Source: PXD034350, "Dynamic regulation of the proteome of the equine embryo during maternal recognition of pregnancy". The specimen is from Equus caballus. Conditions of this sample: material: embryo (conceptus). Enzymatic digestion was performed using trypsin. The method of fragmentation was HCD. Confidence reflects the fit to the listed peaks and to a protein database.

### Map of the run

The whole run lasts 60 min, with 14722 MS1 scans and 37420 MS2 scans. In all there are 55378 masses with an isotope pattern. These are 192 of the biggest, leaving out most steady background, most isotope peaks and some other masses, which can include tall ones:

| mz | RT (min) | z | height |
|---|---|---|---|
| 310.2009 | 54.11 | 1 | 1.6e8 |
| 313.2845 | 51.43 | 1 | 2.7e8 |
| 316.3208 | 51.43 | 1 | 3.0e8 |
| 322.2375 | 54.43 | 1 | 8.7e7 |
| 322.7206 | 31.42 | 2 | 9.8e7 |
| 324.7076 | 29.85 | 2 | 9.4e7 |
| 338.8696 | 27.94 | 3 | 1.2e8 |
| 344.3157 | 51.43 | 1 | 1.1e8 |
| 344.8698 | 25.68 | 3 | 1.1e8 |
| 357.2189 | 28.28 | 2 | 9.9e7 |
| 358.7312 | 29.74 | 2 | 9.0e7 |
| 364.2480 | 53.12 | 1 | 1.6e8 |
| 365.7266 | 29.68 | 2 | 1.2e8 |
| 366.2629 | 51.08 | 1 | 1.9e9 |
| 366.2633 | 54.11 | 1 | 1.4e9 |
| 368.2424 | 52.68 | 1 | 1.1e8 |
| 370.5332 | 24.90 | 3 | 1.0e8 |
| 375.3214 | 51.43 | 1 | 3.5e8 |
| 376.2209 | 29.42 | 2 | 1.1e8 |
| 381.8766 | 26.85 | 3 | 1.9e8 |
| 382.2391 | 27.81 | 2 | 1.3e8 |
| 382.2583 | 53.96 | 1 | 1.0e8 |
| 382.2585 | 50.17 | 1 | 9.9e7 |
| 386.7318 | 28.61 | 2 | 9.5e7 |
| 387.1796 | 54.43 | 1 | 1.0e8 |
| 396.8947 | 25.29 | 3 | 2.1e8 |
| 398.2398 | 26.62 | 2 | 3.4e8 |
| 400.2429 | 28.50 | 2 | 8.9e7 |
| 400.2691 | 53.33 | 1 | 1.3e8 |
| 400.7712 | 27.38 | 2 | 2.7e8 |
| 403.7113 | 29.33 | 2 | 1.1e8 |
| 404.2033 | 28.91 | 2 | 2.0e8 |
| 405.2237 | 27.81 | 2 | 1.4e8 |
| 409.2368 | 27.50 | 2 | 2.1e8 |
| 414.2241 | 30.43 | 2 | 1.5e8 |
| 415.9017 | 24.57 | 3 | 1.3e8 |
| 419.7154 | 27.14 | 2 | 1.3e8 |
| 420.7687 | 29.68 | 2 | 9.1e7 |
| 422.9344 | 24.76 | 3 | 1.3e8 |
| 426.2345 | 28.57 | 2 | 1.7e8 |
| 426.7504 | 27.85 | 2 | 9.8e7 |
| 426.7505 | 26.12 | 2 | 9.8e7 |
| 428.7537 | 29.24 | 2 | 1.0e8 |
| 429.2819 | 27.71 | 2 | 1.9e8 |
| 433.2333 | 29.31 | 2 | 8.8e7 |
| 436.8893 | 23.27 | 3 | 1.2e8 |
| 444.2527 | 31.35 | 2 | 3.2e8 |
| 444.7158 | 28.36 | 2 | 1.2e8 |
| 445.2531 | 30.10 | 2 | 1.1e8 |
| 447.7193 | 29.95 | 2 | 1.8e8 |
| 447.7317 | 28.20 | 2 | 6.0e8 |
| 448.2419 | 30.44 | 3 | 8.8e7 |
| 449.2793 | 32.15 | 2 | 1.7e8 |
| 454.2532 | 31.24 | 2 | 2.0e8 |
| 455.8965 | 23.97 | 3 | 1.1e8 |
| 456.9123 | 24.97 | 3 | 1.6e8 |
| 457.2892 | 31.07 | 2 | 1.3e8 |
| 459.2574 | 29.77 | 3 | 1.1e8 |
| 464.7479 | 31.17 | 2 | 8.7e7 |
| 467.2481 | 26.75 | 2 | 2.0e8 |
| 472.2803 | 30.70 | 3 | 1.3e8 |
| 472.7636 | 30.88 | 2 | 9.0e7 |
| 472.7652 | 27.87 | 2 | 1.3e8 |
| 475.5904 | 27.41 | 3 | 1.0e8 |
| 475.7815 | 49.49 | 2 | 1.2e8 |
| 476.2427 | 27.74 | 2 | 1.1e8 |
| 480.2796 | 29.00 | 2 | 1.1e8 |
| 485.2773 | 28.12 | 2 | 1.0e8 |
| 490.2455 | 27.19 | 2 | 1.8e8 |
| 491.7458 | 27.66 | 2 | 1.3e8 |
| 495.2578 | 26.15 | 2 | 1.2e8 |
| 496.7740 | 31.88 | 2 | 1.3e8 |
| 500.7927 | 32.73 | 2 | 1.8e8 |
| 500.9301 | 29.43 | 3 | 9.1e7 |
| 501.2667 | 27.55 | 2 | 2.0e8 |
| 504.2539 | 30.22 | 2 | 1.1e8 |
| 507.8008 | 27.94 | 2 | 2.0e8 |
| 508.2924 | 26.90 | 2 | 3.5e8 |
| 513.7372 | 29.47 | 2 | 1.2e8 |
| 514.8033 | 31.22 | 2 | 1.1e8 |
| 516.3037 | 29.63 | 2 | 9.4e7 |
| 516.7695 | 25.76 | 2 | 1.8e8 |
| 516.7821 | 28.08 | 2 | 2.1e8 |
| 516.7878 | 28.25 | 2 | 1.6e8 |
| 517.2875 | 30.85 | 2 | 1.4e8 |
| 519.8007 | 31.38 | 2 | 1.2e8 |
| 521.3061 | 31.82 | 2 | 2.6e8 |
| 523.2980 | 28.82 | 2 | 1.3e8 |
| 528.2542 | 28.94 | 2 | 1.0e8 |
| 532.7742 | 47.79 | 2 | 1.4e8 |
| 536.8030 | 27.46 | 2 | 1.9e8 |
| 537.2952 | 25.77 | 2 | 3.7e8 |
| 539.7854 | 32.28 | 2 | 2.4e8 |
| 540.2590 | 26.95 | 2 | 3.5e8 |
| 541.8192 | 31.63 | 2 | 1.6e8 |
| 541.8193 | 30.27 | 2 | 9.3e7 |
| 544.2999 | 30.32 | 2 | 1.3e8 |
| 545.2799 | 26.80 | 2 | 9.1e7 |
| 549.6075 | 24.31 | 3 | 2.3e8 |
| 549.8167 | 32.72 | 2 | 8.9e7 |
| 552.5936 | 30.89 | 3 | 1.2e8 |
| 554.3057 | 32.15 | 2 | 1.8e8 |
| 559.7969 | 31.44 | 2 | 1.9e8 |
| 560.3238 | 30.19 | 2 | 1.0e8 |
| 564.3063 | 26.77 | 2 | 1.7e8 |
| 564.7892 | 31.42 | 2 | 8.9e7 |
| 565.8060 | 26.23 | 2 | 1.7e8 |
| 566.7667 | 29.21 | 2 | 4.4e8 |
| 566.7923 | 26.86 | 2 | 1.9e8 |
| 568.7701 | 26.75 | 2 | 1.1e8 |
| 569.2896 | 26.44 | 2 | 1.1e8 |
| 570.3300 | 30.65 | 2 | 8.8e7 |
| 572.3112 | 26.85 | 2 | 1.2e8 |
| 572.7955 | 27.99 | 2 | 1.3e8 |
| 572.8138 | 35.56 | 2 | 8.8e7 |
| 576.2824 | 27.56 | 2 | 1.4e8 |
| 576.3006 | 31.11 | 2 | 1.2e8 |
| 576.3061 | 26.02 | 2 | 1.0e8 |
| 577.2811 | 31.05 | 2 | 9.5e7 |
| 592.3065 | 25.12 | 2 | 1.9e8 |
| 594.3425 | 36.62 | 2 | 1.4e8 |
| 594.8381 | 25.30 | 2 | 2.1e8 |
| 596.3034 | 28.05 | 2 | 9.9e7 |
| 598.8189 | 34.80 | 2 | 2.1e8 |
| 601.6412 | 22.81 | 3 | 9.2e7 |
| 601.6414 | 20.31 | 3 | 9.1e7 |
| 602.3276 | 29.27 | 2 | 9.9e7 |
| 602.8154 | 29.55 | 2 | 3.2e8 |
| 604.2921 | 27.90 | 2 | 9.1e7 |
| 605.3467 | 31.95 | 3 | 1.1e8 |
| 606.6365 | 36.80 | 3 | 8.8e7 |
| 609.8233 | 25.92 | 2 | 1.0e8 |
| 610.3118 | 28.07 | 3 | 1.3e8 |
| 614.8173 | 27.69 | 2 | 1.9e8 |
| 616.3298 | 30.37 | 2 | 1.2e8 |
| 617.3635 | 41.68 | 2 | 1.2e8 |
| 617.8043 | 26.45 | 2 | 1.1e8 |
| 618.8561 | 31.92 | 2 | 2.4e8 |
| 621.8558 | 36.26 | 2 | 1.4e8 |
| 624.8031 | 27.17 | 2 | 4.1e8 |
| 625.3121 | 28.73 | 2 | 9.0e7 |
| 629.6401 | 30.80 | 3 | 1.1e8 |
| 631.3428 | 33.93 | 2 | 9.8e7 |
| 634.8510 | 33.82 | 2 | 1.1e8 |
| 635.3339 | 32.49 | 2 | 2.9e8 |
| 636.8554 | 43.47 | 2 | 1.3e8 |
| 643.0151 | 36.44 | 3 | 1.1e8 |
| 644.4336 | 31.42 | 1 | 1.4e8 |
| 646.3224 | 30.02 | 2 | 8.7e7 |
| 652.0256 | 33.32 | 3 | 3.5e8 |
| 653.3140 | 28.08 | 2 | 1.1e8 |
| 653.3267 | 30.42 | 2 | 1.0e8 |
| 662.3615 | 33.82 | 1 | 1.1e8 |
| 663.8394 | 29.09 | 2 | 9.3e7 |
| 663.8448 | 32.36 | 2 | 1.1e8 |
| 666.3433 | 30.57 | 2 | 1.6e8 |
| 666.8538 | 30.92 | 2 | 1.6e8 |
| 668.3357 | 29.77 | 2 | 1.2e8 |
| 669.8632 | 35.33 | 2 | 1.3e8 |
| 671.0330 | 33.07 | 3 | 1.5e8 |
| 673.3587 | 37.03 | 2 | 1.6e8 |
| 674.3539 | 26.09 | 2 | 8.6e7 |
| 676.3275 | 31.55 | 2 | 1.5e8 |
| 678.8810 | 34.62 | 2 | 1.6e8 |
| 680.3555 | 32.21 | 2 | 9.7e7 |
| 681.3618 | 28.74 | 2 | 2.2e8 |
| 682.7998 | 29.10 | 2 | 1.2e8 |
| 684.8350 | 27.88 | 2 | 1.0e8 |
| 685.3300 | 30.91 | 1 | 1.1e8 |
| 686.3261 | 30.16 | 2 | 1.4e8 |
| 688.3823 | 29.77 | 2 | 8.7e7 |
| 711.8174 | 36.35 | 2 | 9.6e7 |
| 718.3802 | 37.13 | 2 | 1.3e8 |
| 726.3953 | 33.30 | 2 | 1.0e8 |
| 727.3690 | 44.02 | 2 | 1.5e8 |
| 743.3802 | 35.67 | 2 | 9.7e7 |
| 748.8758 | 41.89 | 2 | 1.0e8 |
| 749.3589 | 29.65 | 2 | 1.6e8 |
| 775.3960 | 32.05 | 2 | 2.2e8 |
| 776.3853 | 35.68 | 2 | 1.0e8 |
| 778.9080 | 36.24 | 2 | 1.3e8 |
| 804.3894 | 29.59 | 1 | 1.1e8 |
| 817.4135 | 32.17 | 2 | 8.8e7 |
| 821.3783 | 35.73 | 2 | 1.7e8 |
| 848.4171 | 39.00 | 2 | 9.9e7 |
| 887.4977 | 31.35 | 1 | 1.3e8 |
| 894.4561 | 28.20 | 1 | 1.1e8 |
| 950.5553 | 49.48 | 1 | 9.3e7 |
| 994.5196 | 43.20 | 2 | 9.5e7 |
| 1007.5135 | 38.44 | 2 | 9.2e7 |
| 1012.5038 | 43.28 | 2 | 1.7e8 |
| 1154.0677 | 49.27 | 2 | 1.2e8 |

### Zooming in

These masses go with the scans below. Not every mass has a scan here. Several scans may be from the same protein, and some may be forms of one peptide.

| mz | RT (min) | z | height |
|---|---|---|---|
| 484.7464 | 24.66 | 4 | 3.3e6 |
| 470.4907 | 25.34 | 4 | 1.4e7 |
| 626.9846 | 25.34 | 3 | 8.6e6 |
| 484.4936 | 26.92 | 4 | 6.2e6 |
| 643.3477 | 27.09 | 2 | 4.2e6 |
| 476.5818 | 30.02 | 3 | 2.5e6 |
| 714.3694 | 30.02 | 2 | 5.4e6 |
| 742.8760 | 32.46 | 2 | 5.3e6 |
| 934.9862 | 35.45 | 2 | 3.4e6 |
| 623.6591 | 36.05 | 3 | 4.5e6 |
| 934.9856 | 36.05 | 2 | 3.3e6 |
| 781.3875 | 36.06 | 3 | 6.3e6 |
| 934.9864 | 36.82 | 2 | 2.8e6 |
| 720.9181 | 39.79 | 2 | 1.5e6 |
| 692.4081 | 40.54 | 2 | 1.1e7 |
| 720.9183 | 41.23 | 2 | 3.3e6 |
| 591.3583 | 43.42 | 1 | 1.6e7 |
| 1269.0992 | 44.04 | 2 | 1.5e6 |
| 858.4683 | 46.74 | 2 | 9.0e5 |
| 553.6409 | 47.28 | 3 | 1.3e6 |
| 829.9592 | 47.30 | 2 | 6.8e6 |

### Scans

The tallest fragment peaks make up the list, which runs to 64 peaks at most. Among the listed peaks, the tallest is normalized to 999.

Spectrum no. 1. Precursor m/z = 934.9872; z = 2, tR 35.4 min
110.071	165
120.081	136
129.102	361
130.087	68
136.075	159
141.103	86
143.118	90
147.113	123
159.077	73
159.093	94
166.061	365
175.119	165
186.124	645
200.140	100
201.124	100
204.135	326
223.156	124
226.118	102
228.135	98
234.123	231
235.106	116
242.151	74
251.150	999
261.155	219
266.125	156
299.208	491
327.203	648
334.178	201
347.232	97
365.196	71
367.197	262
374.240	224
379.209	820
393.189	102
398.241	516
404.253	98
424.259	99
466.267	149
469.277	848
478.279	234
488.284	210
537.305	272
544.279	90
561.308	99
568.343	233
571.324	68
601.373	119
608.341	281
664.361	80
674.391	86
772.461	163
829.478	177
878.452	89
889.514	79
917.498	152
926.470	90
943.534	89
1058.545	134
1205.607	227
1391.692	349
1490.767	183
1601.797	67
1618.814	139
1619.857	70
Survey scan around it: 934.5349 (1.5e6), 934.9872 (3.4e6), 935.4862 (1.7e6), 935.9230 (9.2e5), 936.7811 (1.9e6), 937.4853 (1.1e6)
Best match: no peptide assigned

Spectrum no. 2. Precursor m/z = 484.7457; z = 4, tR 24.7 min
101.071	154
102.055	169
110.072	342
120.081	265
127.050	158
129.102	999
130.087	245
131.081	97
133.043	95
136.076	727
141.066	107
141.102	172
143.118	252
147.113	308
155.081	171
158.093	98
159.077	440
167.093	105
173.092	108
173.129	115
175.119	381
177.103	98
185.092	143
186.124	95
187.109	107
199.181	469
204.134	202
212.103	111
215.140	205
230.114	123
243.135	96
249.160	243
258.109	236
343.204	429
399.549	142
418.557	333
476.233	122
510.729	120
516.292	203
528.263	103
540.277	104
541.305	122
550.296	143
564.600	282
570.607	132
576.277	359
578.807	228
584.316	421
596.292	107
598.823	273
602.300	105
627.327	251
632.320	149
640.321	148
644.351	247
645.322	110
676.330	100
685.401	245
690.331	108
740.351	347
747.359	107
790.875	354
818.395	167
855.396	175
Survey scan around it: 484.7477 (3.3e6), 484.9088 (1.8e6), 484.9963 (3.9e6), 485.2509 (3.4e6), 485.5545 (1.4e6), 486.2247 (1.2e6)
Best match: LLETTDRPDGH[+57.0215]QNNLR [0.25]; or LLETTDRPD[+57.0215]GHQNNLR [0.15]
Localization is not certain.
Protein: Importin subunit beta-1 (KPNB1, A0A9L0RDY1), if the peptide is right
Interpreted peaks (top candidate):
101.071	154 = imm(Q)
102.055	169 = imm(E)
110.072	342 = imm(H)
120.081	265 = ?
127.050	158 = ?
129.102	999 = ?
130.087	245 = ?
131.081	97 = ?
133.043	95 = ?
136.076	727 = ?
141.066	107 = ?
141.102	172 = ?
143.118	252 = ?
147.113	308 = ?
155.081	171 = ?
158.093	98 = y1-NH3
159.077	440 = ?
167.093	105 = ?
173.092	108 = ?
173.129	115 = ?
175.119	381 = y1
177.103	98 = ?
185.092	143 = ?
186.124	95 = ?
187.109	107 = ?
199.181	469 = a2
204.134	202 = ?
212.103	111 = ?
215.140	205 = ?
230.114	123 = ?
243.135	96 = ?
249.160	243 = ?
258.109	236 = ?
343.204	429 = ?
399.549	142 = ?
418.557	333 = ?
476.233	122 = ?
510.729	120 = ?
516.292	203 = y4
528.263	103 = ?
540.277	104 = ?
541.305	122 = ?
550.296	143 = ?
564.600	282 = ?
570.607	132 = y14+++
576.277	359 = ?
578.807	228 = ?
584.316	421 = ?
596.292	107 = ?
598.823	273 = ?
602.300	105 = ?
627.327	251 = y5-NH3
632.320	149 = y10++
640.321	148 = ?
644.351	247 = y5
645.322	110 = ?
676.330	100 = ?
685.401	245 = ?
690.331	108 = ?
740.351	347 = y12++
747.359	107 = ?
790.875	354 = y13++
818.395	167 = ?
855.396	175 = y14++

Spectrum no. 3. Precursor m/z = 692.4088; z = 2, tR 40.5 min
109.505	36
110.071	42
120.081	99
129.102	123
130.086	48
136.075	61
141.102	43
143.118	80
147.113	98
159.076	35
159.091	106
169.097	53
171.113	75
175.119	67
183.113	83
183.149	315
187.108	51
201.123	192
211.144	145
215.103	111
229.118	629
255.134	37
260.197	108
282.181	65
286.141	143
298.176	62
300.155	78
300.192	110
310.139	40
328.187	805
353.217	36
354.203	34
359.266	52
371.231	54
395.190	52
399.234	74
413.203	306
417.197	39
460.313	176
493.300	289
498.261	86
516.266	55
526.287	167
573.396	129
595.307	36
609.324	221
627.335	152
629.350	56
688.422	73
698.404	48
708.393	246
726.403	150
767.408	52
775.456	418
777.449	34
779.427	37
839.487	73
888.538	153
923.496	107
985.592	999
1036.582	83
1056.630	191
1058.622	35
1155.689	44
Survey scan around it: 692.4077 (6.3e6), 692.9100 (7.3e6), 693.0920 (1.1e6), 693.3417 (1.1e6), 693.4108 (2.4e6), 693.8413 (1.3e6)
Best match: LDVAPISDITVIK [0.99]
Protein: Electron transfer flavoprotein subunit alpha (ETFA, A0A5F5PT04)
Interpreted peaks:
109.505	36 = ?
110.071	42 = ?
120.081	99 = ?
129.102	123 = y1-H2O
130.086	48 = y1-NH3
136.075	61 = ?
141.102	43 = int AP-CO
143.118	80 = int VA-CO
147.113	98 = y1
159.076	35 = ?
159.091	106 = ?
169.097	53 = int AP
171.113	75 = int VA
175.119	67 = ?
183.113	83 = ?
183.149	315 = int PI-CO
187.108	51 = int DV-CO
201.123	192 = a2
211.144	145 = int PI
215.103	111 = int DV
229.118	629 = b2
255.134	37 = ?
260.197	108 = y2
282.181	65 = int API
286.141	143 = int DVA
298.176	62 = int PIS
300.155	78 = ?
300.192	110 = a3
310.139	40 = ?
328.187	805 = b3
353.217	36 = ?
354.203	34 = ?
359.266	52 = y3
371.231	54 = ?
395.190	52 = ?
399.234	74 = ?
413.203	306 = int PISD
417.197	39 = int SDIT
460.313	176 = y4
493.300	289 = y9++
498.261	86 = ?
516.266	55 = ?
526.287	167 = int PISDI
573.396	129 = y5
595.307	36 = ?
609.324	221 = ?
627.335	152 = int PISDIT
629.350	56 = ?
688.422	73 = y6
698.404	48 = ?
708.393	246 = ?
726.403	150 = ?
767.408	52 = ?
775.456	418 = y7
777.449	34 = ?
779.427	37 = ?
839.487	73 = ?
888.538	153 = y8
923.496	107 = ?
985.592	999 = y9
1036.582	83 = ?
1056.630	191 = y10
1058.622	35 = ?
1155.689	44 = y11

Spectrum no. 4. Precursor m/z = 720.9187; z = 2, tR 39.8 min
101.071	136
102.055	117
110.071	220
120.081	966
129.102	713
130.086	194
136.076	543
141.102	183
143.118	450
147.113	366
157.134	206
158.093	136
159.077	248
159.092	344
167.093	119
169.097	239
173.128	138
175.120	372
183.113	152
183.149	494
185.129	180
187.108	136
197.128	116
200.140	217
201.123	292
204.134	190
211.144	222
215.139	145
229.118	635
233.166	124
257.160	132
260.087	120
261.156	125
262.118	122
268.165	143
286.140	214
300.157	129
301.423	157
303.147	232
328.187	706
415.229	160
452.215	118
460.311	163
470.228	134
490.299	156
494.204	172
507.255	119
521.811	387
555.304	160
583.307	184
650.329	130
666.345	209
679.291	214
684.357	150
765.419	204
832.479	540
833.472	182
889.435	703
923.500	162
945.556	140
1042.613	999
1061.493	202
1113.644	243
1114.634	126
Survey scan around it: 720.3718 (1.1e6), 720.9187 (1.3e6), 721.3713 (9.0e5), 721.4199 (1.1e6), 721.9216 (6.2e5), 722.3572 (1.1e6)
Compared with scan 3, the neutral mass is about 57.02 Da heavier. The peaks in common include that scan's b2, b3, y1 and y4. Moved by the same mass, divided by the ion's charge: scan 3's y7 to 832.479, y8 to 945.556, y9 to 1042.613, y9++ to 521.811, y10 to 1113.644.
Best match: LDVAPISD[+57.0215]ITVIK [0.70]
Protein: Electron transfer flavoprotein subunit alpha (ETFA, A0A5F5PT04), if the peptide is right
Interpreted peaks:
101.071	136 = ?
102.055	117 = ?
110.071	220 = ?
120.081	966 = ?
129.102	713 = y1-H2O
130.086	194 = y1-NH3
136.076	543 = ?
141.102	183 = ?
143.118	450 = ?
147.113	366 = y1
157.134	206 = ?
158.093	136 = ?
159.077	248 = ?
159.092	344 = ?
167.093	119 = ?
169.097	239 = ?
173.128	138 = ?
175.120	372 = ?
183.113	152 = ?
183.149	494 = ?
185.129	180 = ?
187.108	136 = ?
197.128	116 = ?
200.140	217 = ?
201.123	292 = a2
204.134	190 = ?
211.144	222 = ?
215.139	145 = ?
229.118	635 = b2
233.166	124 = ?
257.160	132 = ?
260.087	120 = ?
261.156	125 = ?
262.118	122 = ?
268.165	143 = int VAP
286.140	214 = int DVA
300.157	129 = ?
301.423	157 = ?
303.147	232 = ?
328.187	706 = b3
415.229	160 = ?
452.215	118 = ?
460.311	163 = y4
470.228	134 = ?
490.299	156 = ?
494.204	172 = ?
507.255	119 = ?
521.811	387 = y9++
555.304	160 = ?
583.307	184 = int PISD[+57.0215]I
650.329	130 = ?
666.345	209 = ?
679.291	214 = ?
684.357	150 = int PISD[+57.0215]IT
765.419	204 = ?
832.479	540 = y7
833.472	182 = ?
889.435	703 = ?
923.500	162 = ?
945.556	140 = y8
1042.613	999 = y9
1061.493	202 = ?
1113.644	243 = y10
1114.634	126 = ?

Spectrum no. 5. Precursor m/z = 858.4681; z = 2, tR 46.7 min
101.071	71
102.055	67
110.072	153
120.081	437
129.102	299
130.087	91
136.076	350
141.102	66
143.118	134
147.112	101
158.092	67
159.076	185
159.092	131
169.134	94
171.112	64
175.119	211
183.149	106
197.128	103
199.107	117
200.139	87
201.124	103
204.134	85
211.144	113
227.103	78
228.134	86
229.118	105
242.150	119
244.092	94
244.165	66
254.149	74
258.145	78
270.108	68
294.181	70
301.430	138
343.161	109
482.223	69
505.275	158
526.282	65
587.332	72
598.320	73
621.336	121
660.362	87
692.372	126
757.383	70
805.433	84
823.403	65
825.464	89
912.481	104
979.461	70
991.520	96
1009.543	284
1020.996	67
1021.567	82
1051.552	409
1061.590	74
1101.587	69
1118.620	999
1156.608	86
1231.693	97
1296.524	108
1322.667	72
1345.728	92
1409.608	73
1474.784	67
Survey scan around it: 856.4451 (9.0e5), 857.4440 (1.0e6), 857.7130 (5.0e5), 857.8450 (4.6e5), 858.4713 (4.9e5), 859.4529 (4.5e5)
Best match: AAVENLPTFLVE[+57.0215]LSR [0.70]
Protein: Importin subunit beta-1 (KPNB1, A0A9L0RDY1), if the peptide is right
Interpreted peaks:
101.071	71 = ?
102.055	67 = imm(E)
110.072	153 = ?
120.081	437 = imm(F)
129.102	299 = ?
130.087	91 = ?
136.076	350 = ?
141.102	66 = ?
143.118	134 = ?
147.112	101 = ?
158.092	67 = y1-NH3
159.076	185 = ?
159.092	131 = ?
169.134	94 = ?
171.112	64 = ?
175.119	211 = y1
183.149	106 = ?
197.128	103 = ?
199.107	117 = ?
200.139	87 = ?
201.124	103 = ?
204.134	85 = ?
211.144	113 = ?
227.103	78 = ?
228.134	86 = ?
229.118	105 = ?
242.150	119 = b3
244.092	94 = ?
244.165	66 = ?
254.149	74 = ?
258.145	78 = ?
270.108	68 = ?
294.181	70 = ?
301.430	138 = ?
343.161	109 = int VEN
482.223	69 = ?
505.275	158 = ?
526.282	65 = ?
587.332	72 = ?
598.320	73 = b6
621.336	121 = ?
660.362	87 = y5
692.372	126 = ?
757.383	70 = ?
805.433	84 = ?
823.403	65 = ?
825.464	89 = ?
912.481	104 = ?
979.461	70 = ?
991.520	96 = ?
1009.543	284 = ?
1020.996	67 = ?
1021.567	82 = y8
1051.552	409 = ?
1061.590	74 = ?
1101.587	69 = y9-NH3
1118.620	999 = y9
1156.608	86 = ?
1231.693	97 = y10
1296.524	108 = ?
1322.667	72 = ?
1345.728	92 = y11
1409.608	73 = ?
1474.784	67 = y12

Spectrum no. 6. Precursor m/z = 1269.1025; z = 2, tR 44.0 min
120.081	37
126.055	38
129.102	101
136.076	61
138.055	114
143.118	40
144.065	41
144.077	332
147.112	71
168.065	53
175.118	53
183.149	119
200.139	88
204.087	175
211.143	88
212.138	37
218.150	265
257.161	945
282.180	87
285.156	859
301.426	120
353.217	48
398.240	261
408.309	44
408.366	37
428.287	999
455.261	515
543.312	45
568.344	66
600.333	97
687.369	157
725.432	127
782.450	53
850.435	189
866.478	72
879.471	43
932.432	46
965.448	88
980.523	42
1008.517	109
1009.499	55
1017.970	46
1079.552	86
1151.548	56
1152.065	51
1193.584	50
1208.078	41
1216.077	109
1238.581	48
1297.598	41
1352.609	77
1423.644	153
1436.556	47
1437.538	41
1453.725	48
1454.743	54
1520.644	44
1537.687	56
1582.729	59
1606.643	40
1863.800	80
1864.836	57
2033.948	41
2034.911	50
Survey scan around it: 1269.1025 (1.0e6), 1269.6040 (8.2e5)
Best match: RGLLGIGM[+15.9949]WNANC[+57.0215]LDYSGDPIAK [0.90]
Protein: Di-N-acetylchitobiase (CTBS, F6TSN2)
Interpreted peaks:
120.081	37 = ?
126.055	38 = ?
129.102	101 = y1-H2O
136.076	61 = imm(Y)
138.055	114 = ?
143.118	40 = ?
144.065	41 = ?
144.077	332 = ?
147.112	71 = y1
168.065	53 = ?
175.118	53 = ?
183.149	119 = ?
200.139	88 = y2-H2O
204.087	175 = ?
211.143	88 = ?
212.138	37 = ?
218.150	265 = y2
257.161	945 = ?
282.180	87 = int PIA
285.156	859 = ?
301.426	120 = ?
353.217	48 = ?
398.240	261 = ?
408.309	44 = ?
408.366	37 = ?
428.287	999 = y4
455.261	515 = ?
543.312	45 = y5
568.344	66 = ?
600.333	97 = y6
687.369	157 = y7
725.432	127 = ?
782.450	53 = ?
850.435	189 = y8
866.478	72 = ?
879.471	43 = ?
932.432	46 = ?
965.448	88 = y9
980.523	42 = ?
1008.517	109 = ?
1009.499	55 = ?
1017.970	46 = ?
1079.552	86 = ?
1151.548	56 = b21-H2O++
1152.065	51 = ?
1193.584	50 = ?
1208.078	41 = ?
1216.077	109 = ?
1238.581	48 = y11
1297.598	41 = ?
1352.609	77 = y12
1423.644	153 = y13
1436.556	47 = ?
1437.538	41 = ?
1453.725	48 = ?
1454.743	54 = ?
1520.644	44 = y14-NH3
1537.687	56 = y14
1582.729	59 = ?
1606.643	40 = ?
1863.800	80 = ?
1864.836	57 = ?
2033.948	41 = ?
2034.911	50 = ?

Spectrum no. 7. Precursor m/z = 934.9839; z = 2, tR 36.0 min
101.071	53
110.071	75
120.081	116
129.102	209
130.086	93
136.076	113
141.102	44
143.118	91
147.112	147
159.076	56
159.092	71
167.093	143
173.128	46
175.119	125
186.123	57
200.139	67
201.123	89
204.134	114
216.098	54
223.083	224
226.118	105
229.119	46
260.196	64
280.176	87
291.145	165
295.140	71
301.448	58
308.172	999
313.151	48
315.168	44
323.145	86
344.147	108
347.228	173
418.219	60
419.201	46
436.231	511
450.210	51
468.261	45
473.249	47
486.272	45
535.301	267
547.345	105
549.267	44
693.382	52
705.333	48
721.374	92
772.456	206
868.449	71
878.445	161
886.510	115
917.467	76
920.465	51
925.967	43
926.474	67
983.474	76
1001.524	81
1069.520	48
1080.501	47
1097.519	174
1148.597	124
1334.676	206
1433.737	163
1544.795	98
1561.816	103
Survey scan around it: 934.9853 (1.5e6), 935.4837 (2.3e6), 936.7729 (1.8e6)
Best match: IH[+57.0215]QVWFDNPQSISLK [0.75]
Protein: Di-N-acetylchitobiase (CTBS, F6TSN2), if the peptide is right
Interpreted peaks:
101.071	53 = imm(Q)
110.071	75 = imm(H)
120.081	116 = imm(F)
129.102	209 = y1-H2O
130.086	93 = y1-NH3
136.076	113 = ?
141.102	44 = ?
143.118	91 = ?
147.112	147 = y1
159.076	56 = ?
159.092	71 = imm(W)
167.093	143 = ?
173.128	46 = int SI-CO
175.119	125 = ?
186.123	57 = ?
200.139	67 = ?
201.123	89 = int SI
204.134	114 = ?
216.098	54 = int QS
223.083	224 = ?
226.118	105 = int PQ
229.119	46 = ?
260.196	64 = y2
280.176	87 = a2
291.145	165 = ?
295.140	71 = int PQS-H2O
301.448	58 = ?
308.172	999 = b2
313.151	48 = int PQS
315.168	44 = ?
323.145	86 = int H[+57.0215]Q
344.147	108 = ?
347.228	173 = y3
418.219	60 = b3-H2O
419.201	46 = b3-NH3
436.231	511 = b3
450.210	51 = ?
468.261	45 = ?
473.249	47 = ?
486.272	45 = ?
535.301	267 = b4
547.345	105 = y5
549.267	44 = b8++
693.382	52 = a5
705.333	48 = b11++
721.374	92 = b5
772.456	206 = y7
868.449	71 = b6
878.445	161 = y14++
886.510	115 = y8
917.467	76 = ?
920.465	51 = ?
925.967	43 = precursor-H2O++
926.474	67 = precursor-NH3++
983.474	76 = b7
1001.524	81 = y9
1069.520	48 = a8
1080.501	47 = b8-NH3
1097.519	174 = b8
1148.597	124 = y10
1334.676	206 = y11
1433.737	163 = y12
1544.795	98 = y13-NH3
1561.816	103 = y13

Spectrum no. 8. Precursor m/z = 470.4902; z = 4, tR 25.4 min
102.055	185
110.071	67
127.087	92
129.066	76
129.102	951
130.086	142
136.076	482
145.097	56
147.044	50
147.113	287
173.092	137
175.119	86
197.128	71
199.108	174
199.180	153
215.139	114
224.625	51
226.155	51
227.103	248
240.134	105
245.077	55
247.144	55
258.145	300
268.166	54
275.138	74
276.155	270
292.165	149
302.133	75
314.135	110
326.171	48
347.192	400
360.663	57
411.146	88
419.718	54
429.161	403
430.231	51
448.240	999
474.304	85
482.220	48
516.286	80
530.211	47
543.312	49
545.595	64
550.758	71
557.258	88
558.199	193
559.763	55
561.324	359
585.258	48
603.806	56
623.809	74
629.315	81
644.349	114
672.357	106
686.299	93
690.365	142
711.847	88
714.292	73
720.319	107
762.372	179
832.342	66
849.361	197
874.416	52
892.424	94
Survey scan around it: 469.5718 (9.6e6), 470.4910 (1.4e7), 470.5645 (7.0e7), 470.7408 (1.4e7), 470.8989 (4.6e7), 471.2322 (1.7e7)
Best match: LLETTDRPDGHQNNLR [0.90]
Protein: Importin subunit beta-1 (KPNB1, A0A9L0RDY1)
Interpreted peaks:
102.055	185 = imm(E)
110.071	67 = imm(H)
127.087	92 = ?
129.066	76 = ?
129.102	951 = ?
130.086	142 = ?
136.076	482 = ?
145.097	56 = ?
147.044	50 = ?
147.113	287 = ?
173.092	137 = ?
175.119	86 = y1
197.128	71 = ?
199.108	174 = ?
199.180	153 = a2
215.139	114 = ?
224.625	51 = ?
226.155	51 = ?
227.103	248 = ?
240.134	105 = ?
245.077	55 = ?
247.144	55 = ?
258.145	300 = ?
268.166	54 = ?
275.138	74 = ?
276.155	270 = ?
292.165	149 = ?
302.133	75 = ?
314.135	110 = ?
326.171	48 = ?
347.192	400 = ?
360.663	57 = ?
411.146	88 = ?
419.718	54 = y7++
429.161	403 = ?
430.231	51 = ?
448.240	999 = ?
474.304	85 = ?
482.220	48 = ?
516.286	80 = y4
530.211	47 = ?
543.312	49 = ?
545.595	64 = ?
550.758	71 = ?
557.258	88 = ?
558.199	193 = ?
559.763	55 = ?
561.324	359 = ?
585.258	48 = ?
603.806	56 = y10++
623.809	74 = ?
629.315	81 = ?
644.349	114 = y5
672.357	106 = ?
686.299	93 = ?
690.365	142 = ?
711.847	88 = y12++
714.292	73 = ?
720.319	107 = ?
762.372	179 = y13++
832.342	66 = ?
849.361	197 = ?
874.416	52 = ?
892.424	94 = ?
Further peaks fit a co-eluting peptide: YKPESDELTAEK, 3+, precursor 470.56. Ions: y1 (147.113) | y2 (276.155) | b2 (292.165) | y3 (347.192) | y4 (448.240) | y5 (561.324) | y6 (690.365) | b6 (720.319) | b7 (849.361) | y8 (892.424)

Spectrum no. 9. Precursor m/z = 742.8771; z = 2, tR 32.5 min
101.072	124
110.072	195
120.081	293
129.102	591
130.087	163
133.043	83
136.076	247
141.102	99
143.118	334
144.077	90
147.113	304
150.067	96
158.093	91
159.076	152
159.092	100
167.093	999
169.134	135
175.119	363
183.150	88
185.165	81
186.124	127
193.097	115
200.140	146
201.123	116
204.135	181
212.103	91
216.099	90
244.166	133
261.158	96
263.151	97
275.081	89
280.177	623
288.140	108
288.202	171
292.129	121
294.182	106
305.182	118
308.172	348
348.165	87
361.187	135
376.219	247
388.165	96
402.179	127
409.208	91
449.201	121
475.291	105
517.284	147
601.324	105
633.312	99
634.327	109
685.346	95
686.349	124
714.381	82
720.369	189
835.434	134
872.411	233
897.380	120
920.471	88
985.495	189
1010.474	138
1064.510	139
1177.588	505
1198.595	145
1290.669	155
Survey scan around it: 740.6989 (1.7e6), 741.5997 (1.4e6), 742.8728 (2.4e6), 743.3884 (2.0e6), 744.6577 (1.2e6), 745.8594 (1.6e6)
Best match: H[+57.0215]LGGEVSC[+57.0215]LVAGTK [0.55]; or [+57.0215]-HLGGEVSC[+57.0215]LVAGTK [0.35]
Localization is not certain.
Protein: Electron transfer flavoprotein subunit alpha (ETFA, A0A5F5PT04)
Interpreted peaks (top candidate):
101.072	124 = ?
110.072	195 = imm(H)
120.081	293 = ?
129.102	591 = y1-H2O
130.087	163 = y1-NH3
133.043	83 = imm(C(cam))
136.076	247 = ?
141.102	99 = ?
143.118	334 = ?
144.077	90 = ?
147.113	304 = y1
150.067	96 = ?
158.093	91 = ?
159.076	152 = ?
159.092	100 = ?
167.093	999 = a1
169.134	135 = ?
175.119	363 = ?
183.150	88 = ?
185.165	81 = ?
186.124	127 = ?
193.097	115 = ?
200.140	146 = ?
201.123	116 = ?
204.135	181 = ?
212.103	91 = ?
216.099	90 = ?
244.166	133 = ?
261.158	96 = ?
263.151	97 = ?
275.081	89 = ?
280.177	623 = a2
288.140	108 = ?
288.202	171 = ?
292.129	121 = ?
294.182	106 = ?
305.182	118 = y3
308.172	348 = b2
348.165	87 = ?
361.187	135 = ?
376.219	247 = y4
388.165	96 = ?
402.179	127 = ?
409.208	91 = ?
449.201	121 = b8++
475.291	105 = y5
517.284	147 = ?
601.324	105 = ?
633.312	99 = ?
634.327	109 = ?
685.346	95 = ?
686.349	124 = ?
714.381	82 = ?
720.369	189 = ?
835.434	134 = y8
872.411	233 = ?
897.380	120 = b8
920.471	88 = ?
985.495	189 = ?
1010.474	138 = b9
1064.510	139 = ?
1177.588	505 = y12
1198.595	145 = ?
1290.669	155 = y13

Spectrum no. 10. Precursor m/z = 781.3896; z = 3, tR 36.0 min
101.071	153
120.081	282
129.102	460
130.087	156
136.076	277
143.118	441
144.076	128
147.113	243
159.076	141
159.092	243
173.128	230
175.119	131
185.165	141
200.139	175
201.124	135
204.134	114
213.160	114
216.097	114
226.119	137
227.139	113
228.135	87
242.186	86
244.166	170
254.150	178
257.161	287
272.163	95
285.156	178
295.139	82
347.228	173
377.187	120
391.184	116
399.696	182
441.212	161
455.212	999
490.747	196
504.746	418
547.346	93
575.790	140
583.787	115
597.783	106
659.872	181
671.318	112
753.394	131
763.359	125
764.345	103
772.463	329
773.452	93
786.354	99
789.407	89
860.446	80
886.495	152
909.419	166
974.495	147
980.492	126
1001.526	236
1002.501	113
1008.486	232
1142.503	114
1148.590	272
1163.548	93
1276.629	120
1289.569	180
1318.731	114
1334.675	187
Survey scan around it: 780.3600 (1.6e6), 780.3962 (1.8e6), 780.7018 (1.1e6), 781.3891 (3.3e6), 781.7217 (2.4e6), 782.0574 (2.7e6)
Best match: DSDGRIHQVWFDNPQSISLK [0.99]
Protein: Di-N-acetylchitobiase (CTBS, F6TSN2)
Interpreted peaks:
101.071	153 = imm(Q)
120.081	282 = imm(F)
129.102	460 = y1-H2O
130.087	156 = y1-NH3
136.076	277 = ?
143.118	441 = ?
144.076	128 = ?
147.113	243 = y1
159.076	141 = ?
159.092	243 = imm(W)
173.128	230 = int SI-CO
175.119	131 = ?
185.165	141 = ?
200.139	175 = int QV-CO
201.124	135 = int SI
204.134	114 = ?
213.160	114 = ?
216.097	114 = int QS
226.119	137 = int PQ
227.139	113 = ?
228.135	87 = int QV
242.186	86 = y2-H2O
244.166	170 = ?
254.150	178 = ?
257.161	287 = ?
272.163	95 = ?
285.156	178 = ?
295.139	82 = ?
347.228	173 = y3
377.187	120 = ?
391.184	116 = b7++
399.696	182 = ?
441.212	161 = ?
455.212	999 = b8++
490.747	196 = ?
504.746	418 = b9++
547.346	93 = y5
575.790	140 = ?
583.787	115 = ?
597.783	106 = b10++
659.872	181 = ?
671.318	112 = b11++
753.394	131 = ?
763.359	125 = ?
764.345	103 = ?
772.463	329 = y7
773.452	93 = ?
786.354	99 = ?
789.407	89 = ?
860.446	80 = ?
886.495	152 = y8
909.419	166 = b8
974.495	147 = ?
980.492	126 = a9
1001.526	236 = y9
1002.501	113 = ?
1008.486	232 = b9
1142.503	114 = ?
1148.590	272 = y10
1163.548	93 = ?
1276.629	120 = ?
1289.569	180 = ?
1318.731	114 = ?
1334.675	187 = y11

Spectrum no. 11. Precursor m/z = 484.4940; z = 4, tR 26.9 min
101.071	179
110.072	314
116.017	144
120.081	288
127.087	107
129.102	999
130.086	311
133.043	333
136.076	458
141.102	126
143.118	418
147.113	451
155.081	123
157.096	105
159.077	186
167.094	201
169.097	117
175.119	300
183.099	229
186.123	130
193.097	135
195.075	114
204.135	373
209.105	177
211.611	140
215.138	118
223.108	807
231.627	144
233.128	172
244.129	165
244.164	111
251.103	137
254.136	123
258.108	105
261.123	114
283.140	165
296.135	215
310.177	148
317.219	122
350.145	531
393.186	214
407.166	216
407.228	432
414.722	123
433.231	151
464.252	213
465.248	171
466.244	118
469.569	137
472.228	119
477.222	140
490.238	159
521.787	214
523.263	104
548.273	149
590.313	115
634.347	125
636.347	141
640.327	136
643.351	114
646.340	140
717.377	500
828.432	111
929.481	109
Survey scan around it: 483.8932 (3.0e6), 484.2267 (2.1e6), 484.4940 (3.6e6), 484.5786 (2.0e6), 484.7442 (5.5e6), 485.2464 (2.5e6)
Best match: AHSPPC[+57.0215]SGVLTH[+57.0215]QVPYK [0.75]
Protein: Di-N-acetylchitobiase (CTBS, F6TSN2), if the peptide is right
Interpreted peaks:
101.071	179 = imm(Q)
110.072	314 = imm(H)
116.017	144 = ?
120.081	288 = ?
127.087	107 = ?
129.102	999 = y1-H2O
130.086	311 = y1-NH3
133.043	333 = imm(C(cam))
136.076	458 = imm(Y)
141.102	126 = ?
143.118	418 = ?
147.113	451 = y1
155.081	123 = ?
157.096	105 = ?
159.077	186 = ?
167.094	201 = ?
169.097	117 = ?
175.119	300 = ?
183.099	229 = ?
186.123	130 = ?
193.097	135 = ?
195.075	114 = ?
204.135	373 = ?
209.105	177 = b2
211.611	140 = ?
215.138	118 = ?
223.108	807 = ?
231.627	144 = ?
233.128	172 = ?
244.129	165 = int SGV
244.164	111 = ?
251.103	137 = ?
254.136	123 = ?
258.108	105 = ?
261.123	114 = ?
283.140	165 = ?
296.135	215 = b3
310.177	148 = y2
317.219	122 = ?
350.145	531 = ?
393.186	214 = b4
407.166	216 = ?
407.228	432 = y3
414.722	123 = y6++
433.231	151 = ?
464.252	213 = ?
465.248	171 = y7++
466.244	118 = ?
469.569	137 = ?
472.228	119 = b5-H2O
477.222	140 = b13+++
490.238	159 = b5
521.787	214 = y8++
523.263	104 = int TH[+57.0215]QV
548.273	149 = ?
590.313	115 = ?
634.347	125 = y5
636.347	141 = ?
640.327	136 = ?
643.351	114 = y11++
646.340	140 = ?
717.377	500 = ?
828.432	111 = y6
929.481	109 = y7

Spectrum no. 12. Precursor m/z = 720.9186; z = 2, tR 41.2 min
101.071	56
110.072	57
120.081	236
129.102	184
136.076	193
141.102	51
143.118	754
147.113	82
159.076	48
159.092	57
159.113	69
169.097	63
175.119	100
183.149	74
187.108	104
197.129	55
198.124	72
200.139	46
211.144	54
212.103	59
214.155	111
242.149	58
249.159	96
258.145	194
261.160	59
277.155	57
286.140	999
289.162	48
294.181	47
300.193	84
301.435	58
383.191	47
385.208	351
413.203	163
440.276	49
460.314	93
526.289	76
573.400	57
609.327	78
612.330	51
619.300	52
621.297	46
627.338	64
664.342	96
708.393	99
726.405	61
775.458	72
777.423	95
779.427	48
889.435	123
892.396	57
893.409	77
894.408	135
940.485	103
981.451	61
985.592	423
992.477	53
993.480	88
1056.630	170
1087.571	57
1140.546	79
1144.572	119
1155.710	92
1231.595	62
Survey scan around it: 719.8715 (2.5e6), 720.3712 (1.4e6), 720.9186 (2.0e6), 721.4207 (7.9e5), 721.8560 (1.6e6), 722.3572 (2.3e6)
Best match: [+57.0215]-LDVAPISDITVIK [0.40]; or LD[+57.0215]VAPISDITVIK [0.30]
Localization is not certain.
Protein: Electron transfer flavoprotein subunit alpha (ETFA, A0A5F5PT04), if the peptide is right
Interpreted peaks (top candidate):
101.071	56 = ?
110.072	57 = ?
120.081	236 = ?
129.102	184 = y1-H2O
136.076	193 = ?
141.102	51 = int AP-CO
143.118	754 = a1
147.113	82 = y1
159.076	48 = ?
159.092	57 = ?
159.113	69 = ?
169.097	63 = int AP
175.119	100 = ?
183.149	74 = int PI-CO
187.108	104 = ?
197.129	55 = ?
198.124	72 = ?
200.139	46 = ?
211.144	54 = int PI
212.103	59 = ?
214.155	111 = ?
242.149	58 = ?
249.159	96 = ?
258.145	194 = a2
261.160	59 = ?
277.155	57 = ?
286.140	999 = b2
289.162	48 = ?
294.181	47 = ?
300.193	84 = ?
301.435	58 = ?
383.191	47 = int DVAP
385.208	351 = b3
413.203	163 = int PISD
440.276	49 = ?
460.314	93 = y4
526.289	76 = int PISDI
573.400	57 = y5
609.327	78 = ?
612.330	51 = ?
619.300	52 = ?
621.297	46 = ?
627.338	64 = int PISDIT
664.342	96 = ?
708.393	99 = ?
726.405	61 = ?
775.458	72 = y7
777.423	95 = ?
779.427	48 = ?
889.435	123 = ?
892.396	57 = ?
893.409	77 = ?
894.408	135 = ?
940.485	103 = ?
981.451	61 = ?
985.592	423 = y9
992.477	53 = ?
993.480	88 = ?
1056.630	170 = y10
1087.571	57 = ?
1140.546	79 = ?
1144.572	119 = ?
1155.710	92 = y11
1231.595	62 = ?

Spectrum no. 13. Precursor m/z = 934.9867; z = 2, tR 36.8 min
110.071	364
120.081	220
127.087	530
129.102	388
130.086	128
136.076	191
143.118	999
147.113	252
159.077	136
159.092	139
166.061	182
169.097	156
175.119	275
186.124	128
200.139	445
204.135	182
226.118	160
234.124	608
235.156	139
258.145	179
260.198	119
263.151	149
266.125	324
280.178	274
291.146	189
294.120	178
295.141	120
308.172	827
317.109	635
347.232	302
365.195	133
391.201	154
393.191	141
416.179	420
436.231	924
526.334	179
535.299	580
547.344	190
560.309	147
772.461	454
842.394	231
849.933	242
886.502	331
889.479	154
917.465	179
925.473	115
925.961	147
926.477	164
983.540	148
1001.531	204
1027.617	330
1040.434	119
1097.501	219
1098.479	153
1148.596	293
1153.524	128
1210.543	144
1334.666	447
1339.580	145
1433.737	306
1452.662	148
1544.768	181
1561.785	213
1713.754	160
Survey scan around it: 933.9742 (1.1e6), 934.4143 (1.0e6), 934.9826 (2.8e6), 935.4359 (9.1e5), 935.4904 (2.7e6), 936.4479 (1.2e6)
Compared with scan 10, this peptide measures about 473.19 Da lighter. Shared peaks include that scan's y1, y3, y5, y7, y8, y9, y10 and y11. Moved by the same mass: scan 10's b8 to 436.231 (b3 here), b9 to 535.299 (b4 here).
Best match: [+57.0215]-IHQVWFDNPQSISLK [0.80]; or IH[+57.0215]QVWFDNPQSISLK [0.05]
Localization is not certain.
Protein: Di-N-acetylchitobiase (CTBS, F6TSN2)
Interpreted peaks (top candidate):
110.071	364 = imm(H)
120.081	220 = imm(F)
127.087	530 = ?
129.102	388 = y1-H2O
130.086	128 = y1-NH3
136.076	191 = ?
143.118	999 = a1
147.113	252 = y1
159.077	136 = ?
159.092	139 = imm(W)
166.061	182 = ?
169.097	156 = ?
175.119	275 = ?
186.124	128 = ?
200.139	445 = ?
204.135	182 = ?
226.118	160 = int PQ
234.124	608 = ?
235.156	139 = ?
258.145	179 = ?
260.198	119 = y2
263.151	149 = ?
266.125	324 = int HQ
280.178	274 = a2
291.146	189 = ?
294.120	178 = ?
295.141	120 = ?
308.172	827 = b2
317.109	635 = ?
347.232	302 = y3
365.195	133 = int HQV
391.201	154 = ?
393.191	141 = ?
416.179	420 = ?
436.231	924 = b3
526.334	179 = ?
535.299	580 = b4
547.344	190 = y5
560.309	147 = ?
772.461	454 = y7
842.394	231 = ?
849.933	242 = y14++
886.502	331 = y8
889.479	154 = ?
917.465	179 = ?
925.473	115 = ?
925.961	147 = ?
926.477	164 = precursor-NH3++
983.540	148 = ?
1001.531	204 = y9
1027.617	330 = ?
1040.434	119 = ?
1097.501	219 = b8
1098.479	153 = ?
1148.596	293 = y10
1153.524	128 = ?
1210.543	144 = ?
1334.666	447 = y11
1339.580	145 = ?
1433.737	306 = y12
1452.662	148 = ?
1544.768	181 = y13-NH3
1561.785	213 = y13
1713.754	160 = ?

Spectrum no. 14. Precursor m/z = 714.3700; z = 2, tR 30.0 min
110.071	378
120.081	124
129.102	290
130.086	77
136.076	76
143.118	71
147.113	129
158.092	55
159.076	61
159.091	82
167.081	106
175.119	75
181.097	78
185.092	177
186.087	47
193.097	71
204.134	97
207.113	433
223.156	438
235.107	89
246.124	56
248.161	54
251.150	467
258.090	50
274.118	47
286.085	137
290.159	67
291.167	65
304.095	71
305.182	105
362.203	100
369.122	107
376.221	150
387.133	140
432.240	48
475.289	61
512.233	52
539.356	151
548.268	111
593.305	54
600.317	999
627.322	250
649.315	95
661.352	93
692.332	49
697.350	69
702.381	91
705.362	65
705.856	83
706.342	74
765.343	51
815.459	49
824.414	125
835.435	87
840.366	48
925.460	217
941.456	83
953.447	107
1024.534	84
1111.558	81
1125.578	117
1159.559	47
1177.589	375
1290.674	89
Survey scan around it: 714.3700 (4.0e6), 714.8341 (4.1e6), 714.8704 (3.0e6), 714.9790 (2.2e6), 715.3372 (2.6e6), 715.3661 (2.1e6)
Best match: HLGGEVSC[+57.0215]LVAGTK [0.99]
Protein: Electron transfer flavoprotein subunit alpha (ETFA, A0A5F5PT04)
Interpreted peaks:
110.071	378 = imm(H)
120.081	124 = ?
129.102	290 = y1-H2O
130.086	77 = y1-NH3
136.076	76 = ?
143.118	71 = ?
147.113	129 = y1
158.092	55 = ?
159.076	61 = ?
159.091	82 = ?
167.081	106 = ?
175.119	75 = ?
181.097	78 = ?
185.092	177 = ?
186.087	47 = ?
193.097	71 = ?
204.134	97 = ?
207.113	433 = ?
223.156	438 = a2
235.107	89 = ?
246.124	56 = ?
248.161	54 = y2
251.150	467 = b2
258.090	50 = ?
274.118	47 = ?
286.085	137 = ?
290.159	67 = b3-H2O
291.167	65 = ?
304.095	71 = ?
305.182	105 = y3
362.203	100 = ?
369.122	107 = ?
376.221	150 = y4
387.133	140 = ?
432.240	48 = ?
475.289	61 = y5
512.233	52 = ?
539.356	151 = ?
548.268	111 = ?
593.305	54 = b6
600.317	999 = ?
627.322	250 = ?
649.315	95 = ?
661.352	93 = ?
692.332	49 = ?
697.350	69 = ?
702.381	91 = ?
705.362	65 = precursor-H2O++
705.856	83 = precursor-NH3++
706.342	74 = ?
765.343	51 = ?
815.459	49 = ?
824.414	125 = ?
835.435	87 = y8
840.366	48 = b8
925.460	217 = a9
941.456	83 = ?
953.447	107 = b9
1024.534	84 = ?
1111.558	81 = ?
1125.578	117 = ?
1159.559	47 = ?
1177.589	375 = y12
1290.674	89 = y13

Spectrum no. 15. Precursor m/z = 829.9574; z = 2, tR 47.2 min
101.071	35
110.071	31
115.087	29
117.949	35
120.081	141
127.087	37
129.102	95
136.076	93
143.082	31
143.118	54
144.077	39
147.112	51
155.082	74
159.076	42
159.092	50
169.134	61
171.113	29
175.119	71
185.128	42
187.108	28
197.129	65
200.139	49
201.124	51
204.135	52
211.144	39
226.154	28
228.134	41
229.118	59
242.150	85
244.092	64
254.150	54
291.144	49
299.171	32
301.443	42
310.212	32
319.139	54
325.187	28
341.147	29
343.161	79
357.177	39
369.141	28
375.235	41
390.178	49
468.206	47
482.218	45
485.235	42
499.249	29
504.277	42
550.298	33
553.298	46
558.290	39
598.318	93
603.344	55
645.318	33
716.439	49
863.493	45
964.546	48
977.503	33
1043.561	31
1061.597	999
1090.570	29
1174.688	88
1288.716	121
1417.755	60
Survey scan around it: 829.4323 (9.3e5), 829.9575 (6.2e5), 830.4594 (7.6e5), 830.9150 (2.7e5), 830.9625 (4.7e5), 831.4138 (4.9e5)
Best match: AAVENLPTFLVELSR [0.99]
Protein: Importin subunit beta-1 (KPNB1, A0A9L0RDY1)
Interpreted peaks:
101.071	35 = ?
110.071	31 = ?
115.087	29 = a2
117.949	35 = ?
120.081	141 = imm(F)
127.087	37 = ?
129.102	95 = ?
136.076	93 = ?
143.082	31 = b2
143.118	54 = int AV-CO
144.077	39 = ?
147.112	51 = ?
155.082	74 = ?
159.076	42 = ?
159.092	50 = ?
169.134	61 = ?
171.113	29 = int AV
175.119	71 = y1
185.128	42 = ?
187.108	28 = ?
197.129	65 = ?
200.139	49 = int NL-CO
201.124	51 = int LS
204.135	52 = ?
211.144	39 = int LP
226.154	28 = ?
228.134	41 = int NL
229.118	59 = int VE
242.150	85 = b3
244.092	64 = int EN
254.150	54 = ?
291.144	49 = ?
299.171	32 = ?
301.443	42 = ?
310.212	32 = ?
319.139	54 = ?
325.187	28 = int NLP
341.147	29 = ?
343.161	79 = int VEN
357.177	39 = int ENL
369.141	28 = ?
375.235	41 = y3
390.178	49 = ?
468.206	47 = b5-NH3
482.218	45 = ?
485.235	42 = b5
499.249	29 = ?
504.277	42 = y4
550.298	33 = ?
553.298	46 = ?
558.290	39 = ?
598.318	93 = b6
603.344	55 = y5
645.318	33 = ?
716.439	49 = ?
863.493	45 = y7
964.546	48 = y8
977.503	33 = ?
1043.561	31 = ?
1061.597	999 = y9
1090.570	29 = ?
1174.688	88 = y10
1288.716	121 = y11
1417.755	60 = y12

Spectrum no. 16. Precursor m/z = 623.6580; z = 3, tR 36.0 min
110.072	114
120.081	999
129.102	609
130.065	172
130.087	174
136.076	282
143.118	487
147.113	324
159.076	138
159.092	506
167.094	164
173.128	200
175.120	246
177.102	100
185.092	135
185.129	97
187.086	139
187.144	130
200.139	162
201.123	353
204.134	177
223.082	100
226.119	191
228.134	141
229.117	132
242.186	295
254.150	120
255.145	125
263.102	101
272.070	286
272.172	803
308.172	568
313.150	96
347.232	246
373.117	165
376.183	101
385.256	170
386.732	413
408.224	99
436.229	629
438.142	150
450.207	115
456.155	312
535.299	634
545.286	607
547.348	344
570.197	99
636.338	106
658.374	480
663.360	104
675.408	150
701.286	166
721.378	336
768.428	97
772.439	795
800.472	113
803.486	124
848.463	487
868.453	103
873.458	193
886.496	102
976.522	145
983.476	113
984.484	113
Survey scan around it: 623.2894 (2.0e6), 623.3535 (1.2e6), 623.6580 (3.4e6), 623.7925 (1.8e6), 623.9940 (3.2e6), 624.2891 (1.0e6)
Best match: [+57.0215]-IHQVWFDNPQSISLK [0.45]; or IH[+57.0215]QVWFDNPQSISLK [0.25]
Localization is not certain.
Protein: Di-N-acetylchitobiase (CTBS, F6TSN2), if the peptide is right
Interpreted peaks (top candidate):
110.072	114 = imm(H)
120.081	999 = imm(F)
129.102	609 = y1-H2O
130.065	172 = ?
130.087	174 = y1-NH3
136.076	282 = ?
143.118	487 = a1
147.113	324 = y1
159.076	138 = ?
159.092	506 = imm(W)
167.094	164 = ?
173.128	200 = int SI-CO
175.120	246 = ?
177.102	100 = ?
185.092	135 = ?
185.129	97 = ?
187.086	139 = ?
187.144	130 = ?
200.139	162 = int QV-CO
201.123	353 = int SI
204.134	177 = ?
223.082	100 = ?
226.119	191 = int PQ
228.134	141 = int QV
229.117	132 = ?
242.186	295 = y2-H2O
254.150	120 = ?
255.145	125 = ?
263.102	101 = int FD
272.070	286 = ?
272.172	803 = ?
308.172	568 = b2
313.150	96 = int PQS
347.232	246 = y3
373.117	165 = ?
376.183	101 = ?
385.256	170 = ?
386.732	413 = y7++
408.224	99 = ?
436.229	629 = b3
438.142	150 = ?
450.207	115 = ?
456.155	312 = ?
535.299	634 = b4
545.286	607 = ?
547.348	344 = y5
570.197	99 = ?
636.338	106 = ?
658.374	480 = y6-NH3
663.360	104 = ?
675.408	150 = y6
701.286	166 = ?
721.378	336 = b5
768.428	97 = ?
772.439	795 = ?
800.472	113 = ?
803.486	124 = ?
848.463	487 = ?
868.453	103 = b6
873.458	193 = ?
886.496	102 = y8
976.522	145 = ?
983.476	113 = b7
984.484	113 = b7 M+1

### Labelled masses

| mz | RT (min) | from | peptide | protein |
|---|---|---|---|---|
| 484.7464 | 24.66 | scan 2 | LLETTDRPDGH[+57.0215]QNNLR (only a guess) | KPNB1, if the peptide is right |
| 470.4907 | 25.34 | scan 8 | LLETTDRPDGHQNNLR | KPNB1 |
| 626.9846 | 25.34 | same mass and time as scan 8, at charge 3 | LLETTDRPDGHQNNLR | KPNB1 |
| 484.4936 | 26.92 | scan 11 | AHSPPC[+57.0215]SGVLTH[+57.0215]QVPYK (uncertain) | CTBS, if the peptide is right |
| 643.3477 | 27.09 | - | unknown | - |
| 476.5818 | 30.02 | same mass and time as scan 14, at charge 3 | HLGGEVSC[+57.0215]LVAGTK | ETFA |
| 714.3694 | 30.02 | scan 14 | HLGGEVSC[+57.0215]LVAGTK | ETFA |
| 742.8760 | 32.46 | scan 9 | H[+57.0215]LGGEVSC[+57.0215]LVAGTK (site uncertain) | ETFA |
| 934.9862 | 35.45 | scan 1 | unknown | - |
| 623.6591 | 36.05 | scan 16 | [+57.0215]-IHQVWFDNPQSISLK (only a guess) | CTBS, if the peptide is right |
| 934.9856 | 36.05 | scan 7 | IH[+57.0215]QVWFDNPQSISLK (uncertain) | CTBS, if the peptide is right |
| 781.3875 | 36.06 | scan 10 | DSDGRIHQVWFDNPQSISLK | CTBS |
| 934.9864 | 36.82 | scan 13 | [+57.0215]-IHQVWFDNPQSISLK (site uncertain) | CTBS |
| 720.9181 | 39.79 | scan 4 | LDVAPISD[+57.0215]ITVIK (uncertain) | ETFA, if the peptide is right |
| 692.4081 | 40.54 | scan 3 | LDVAPISDITVIK | ETFA |
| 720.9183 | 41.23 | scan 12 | [+57.0215]-LDVAPISDITVIK (only a guess) | ETFA, if the peptide is right |
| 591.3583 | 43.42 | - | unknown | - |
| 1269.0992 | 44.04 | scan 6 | RGLLGIGM[+15.9949]WNANC[+57.0215]LDYSGDPIAK | CTBS |
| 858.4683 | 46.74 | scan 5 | AAVENLPTFLVE[+57.0215]LSR (uncertain) | KPNB1, if the peptide is right |
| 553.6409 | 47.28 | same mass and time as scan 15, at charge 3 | AAVENLPTFLVELSR | KPNB1 |
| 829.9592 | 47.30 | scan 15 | AAVENLPTFLVELSR | KPNB1 |

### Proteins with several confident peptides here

- Scans 3, 9 and 14: 2 peptides of Electron transfer flavoprotein subunit alpha (ETFA, A0A5F5PT04). These scans cover residues 46-59 and 152-164 of its 358 residues. Scans 4 and 12 may belong here too.
- Scans 6, 10 and 13: 3 peptides of Di-N-acetylchitobiase (CTBS, F6TSN2). These scans cover residues 316-335 and 342-364 of its 378 residues. Scans 7, 11 and 16 may belong here too.
- Scans 8 and 15: 2 peptides of Importin subunit beta-1 (KPNB1, A0A9L0RDY1). These scans cover residues 62-76 and 544-559 of its 910 residues. Scans 2 and 5 may belong here too.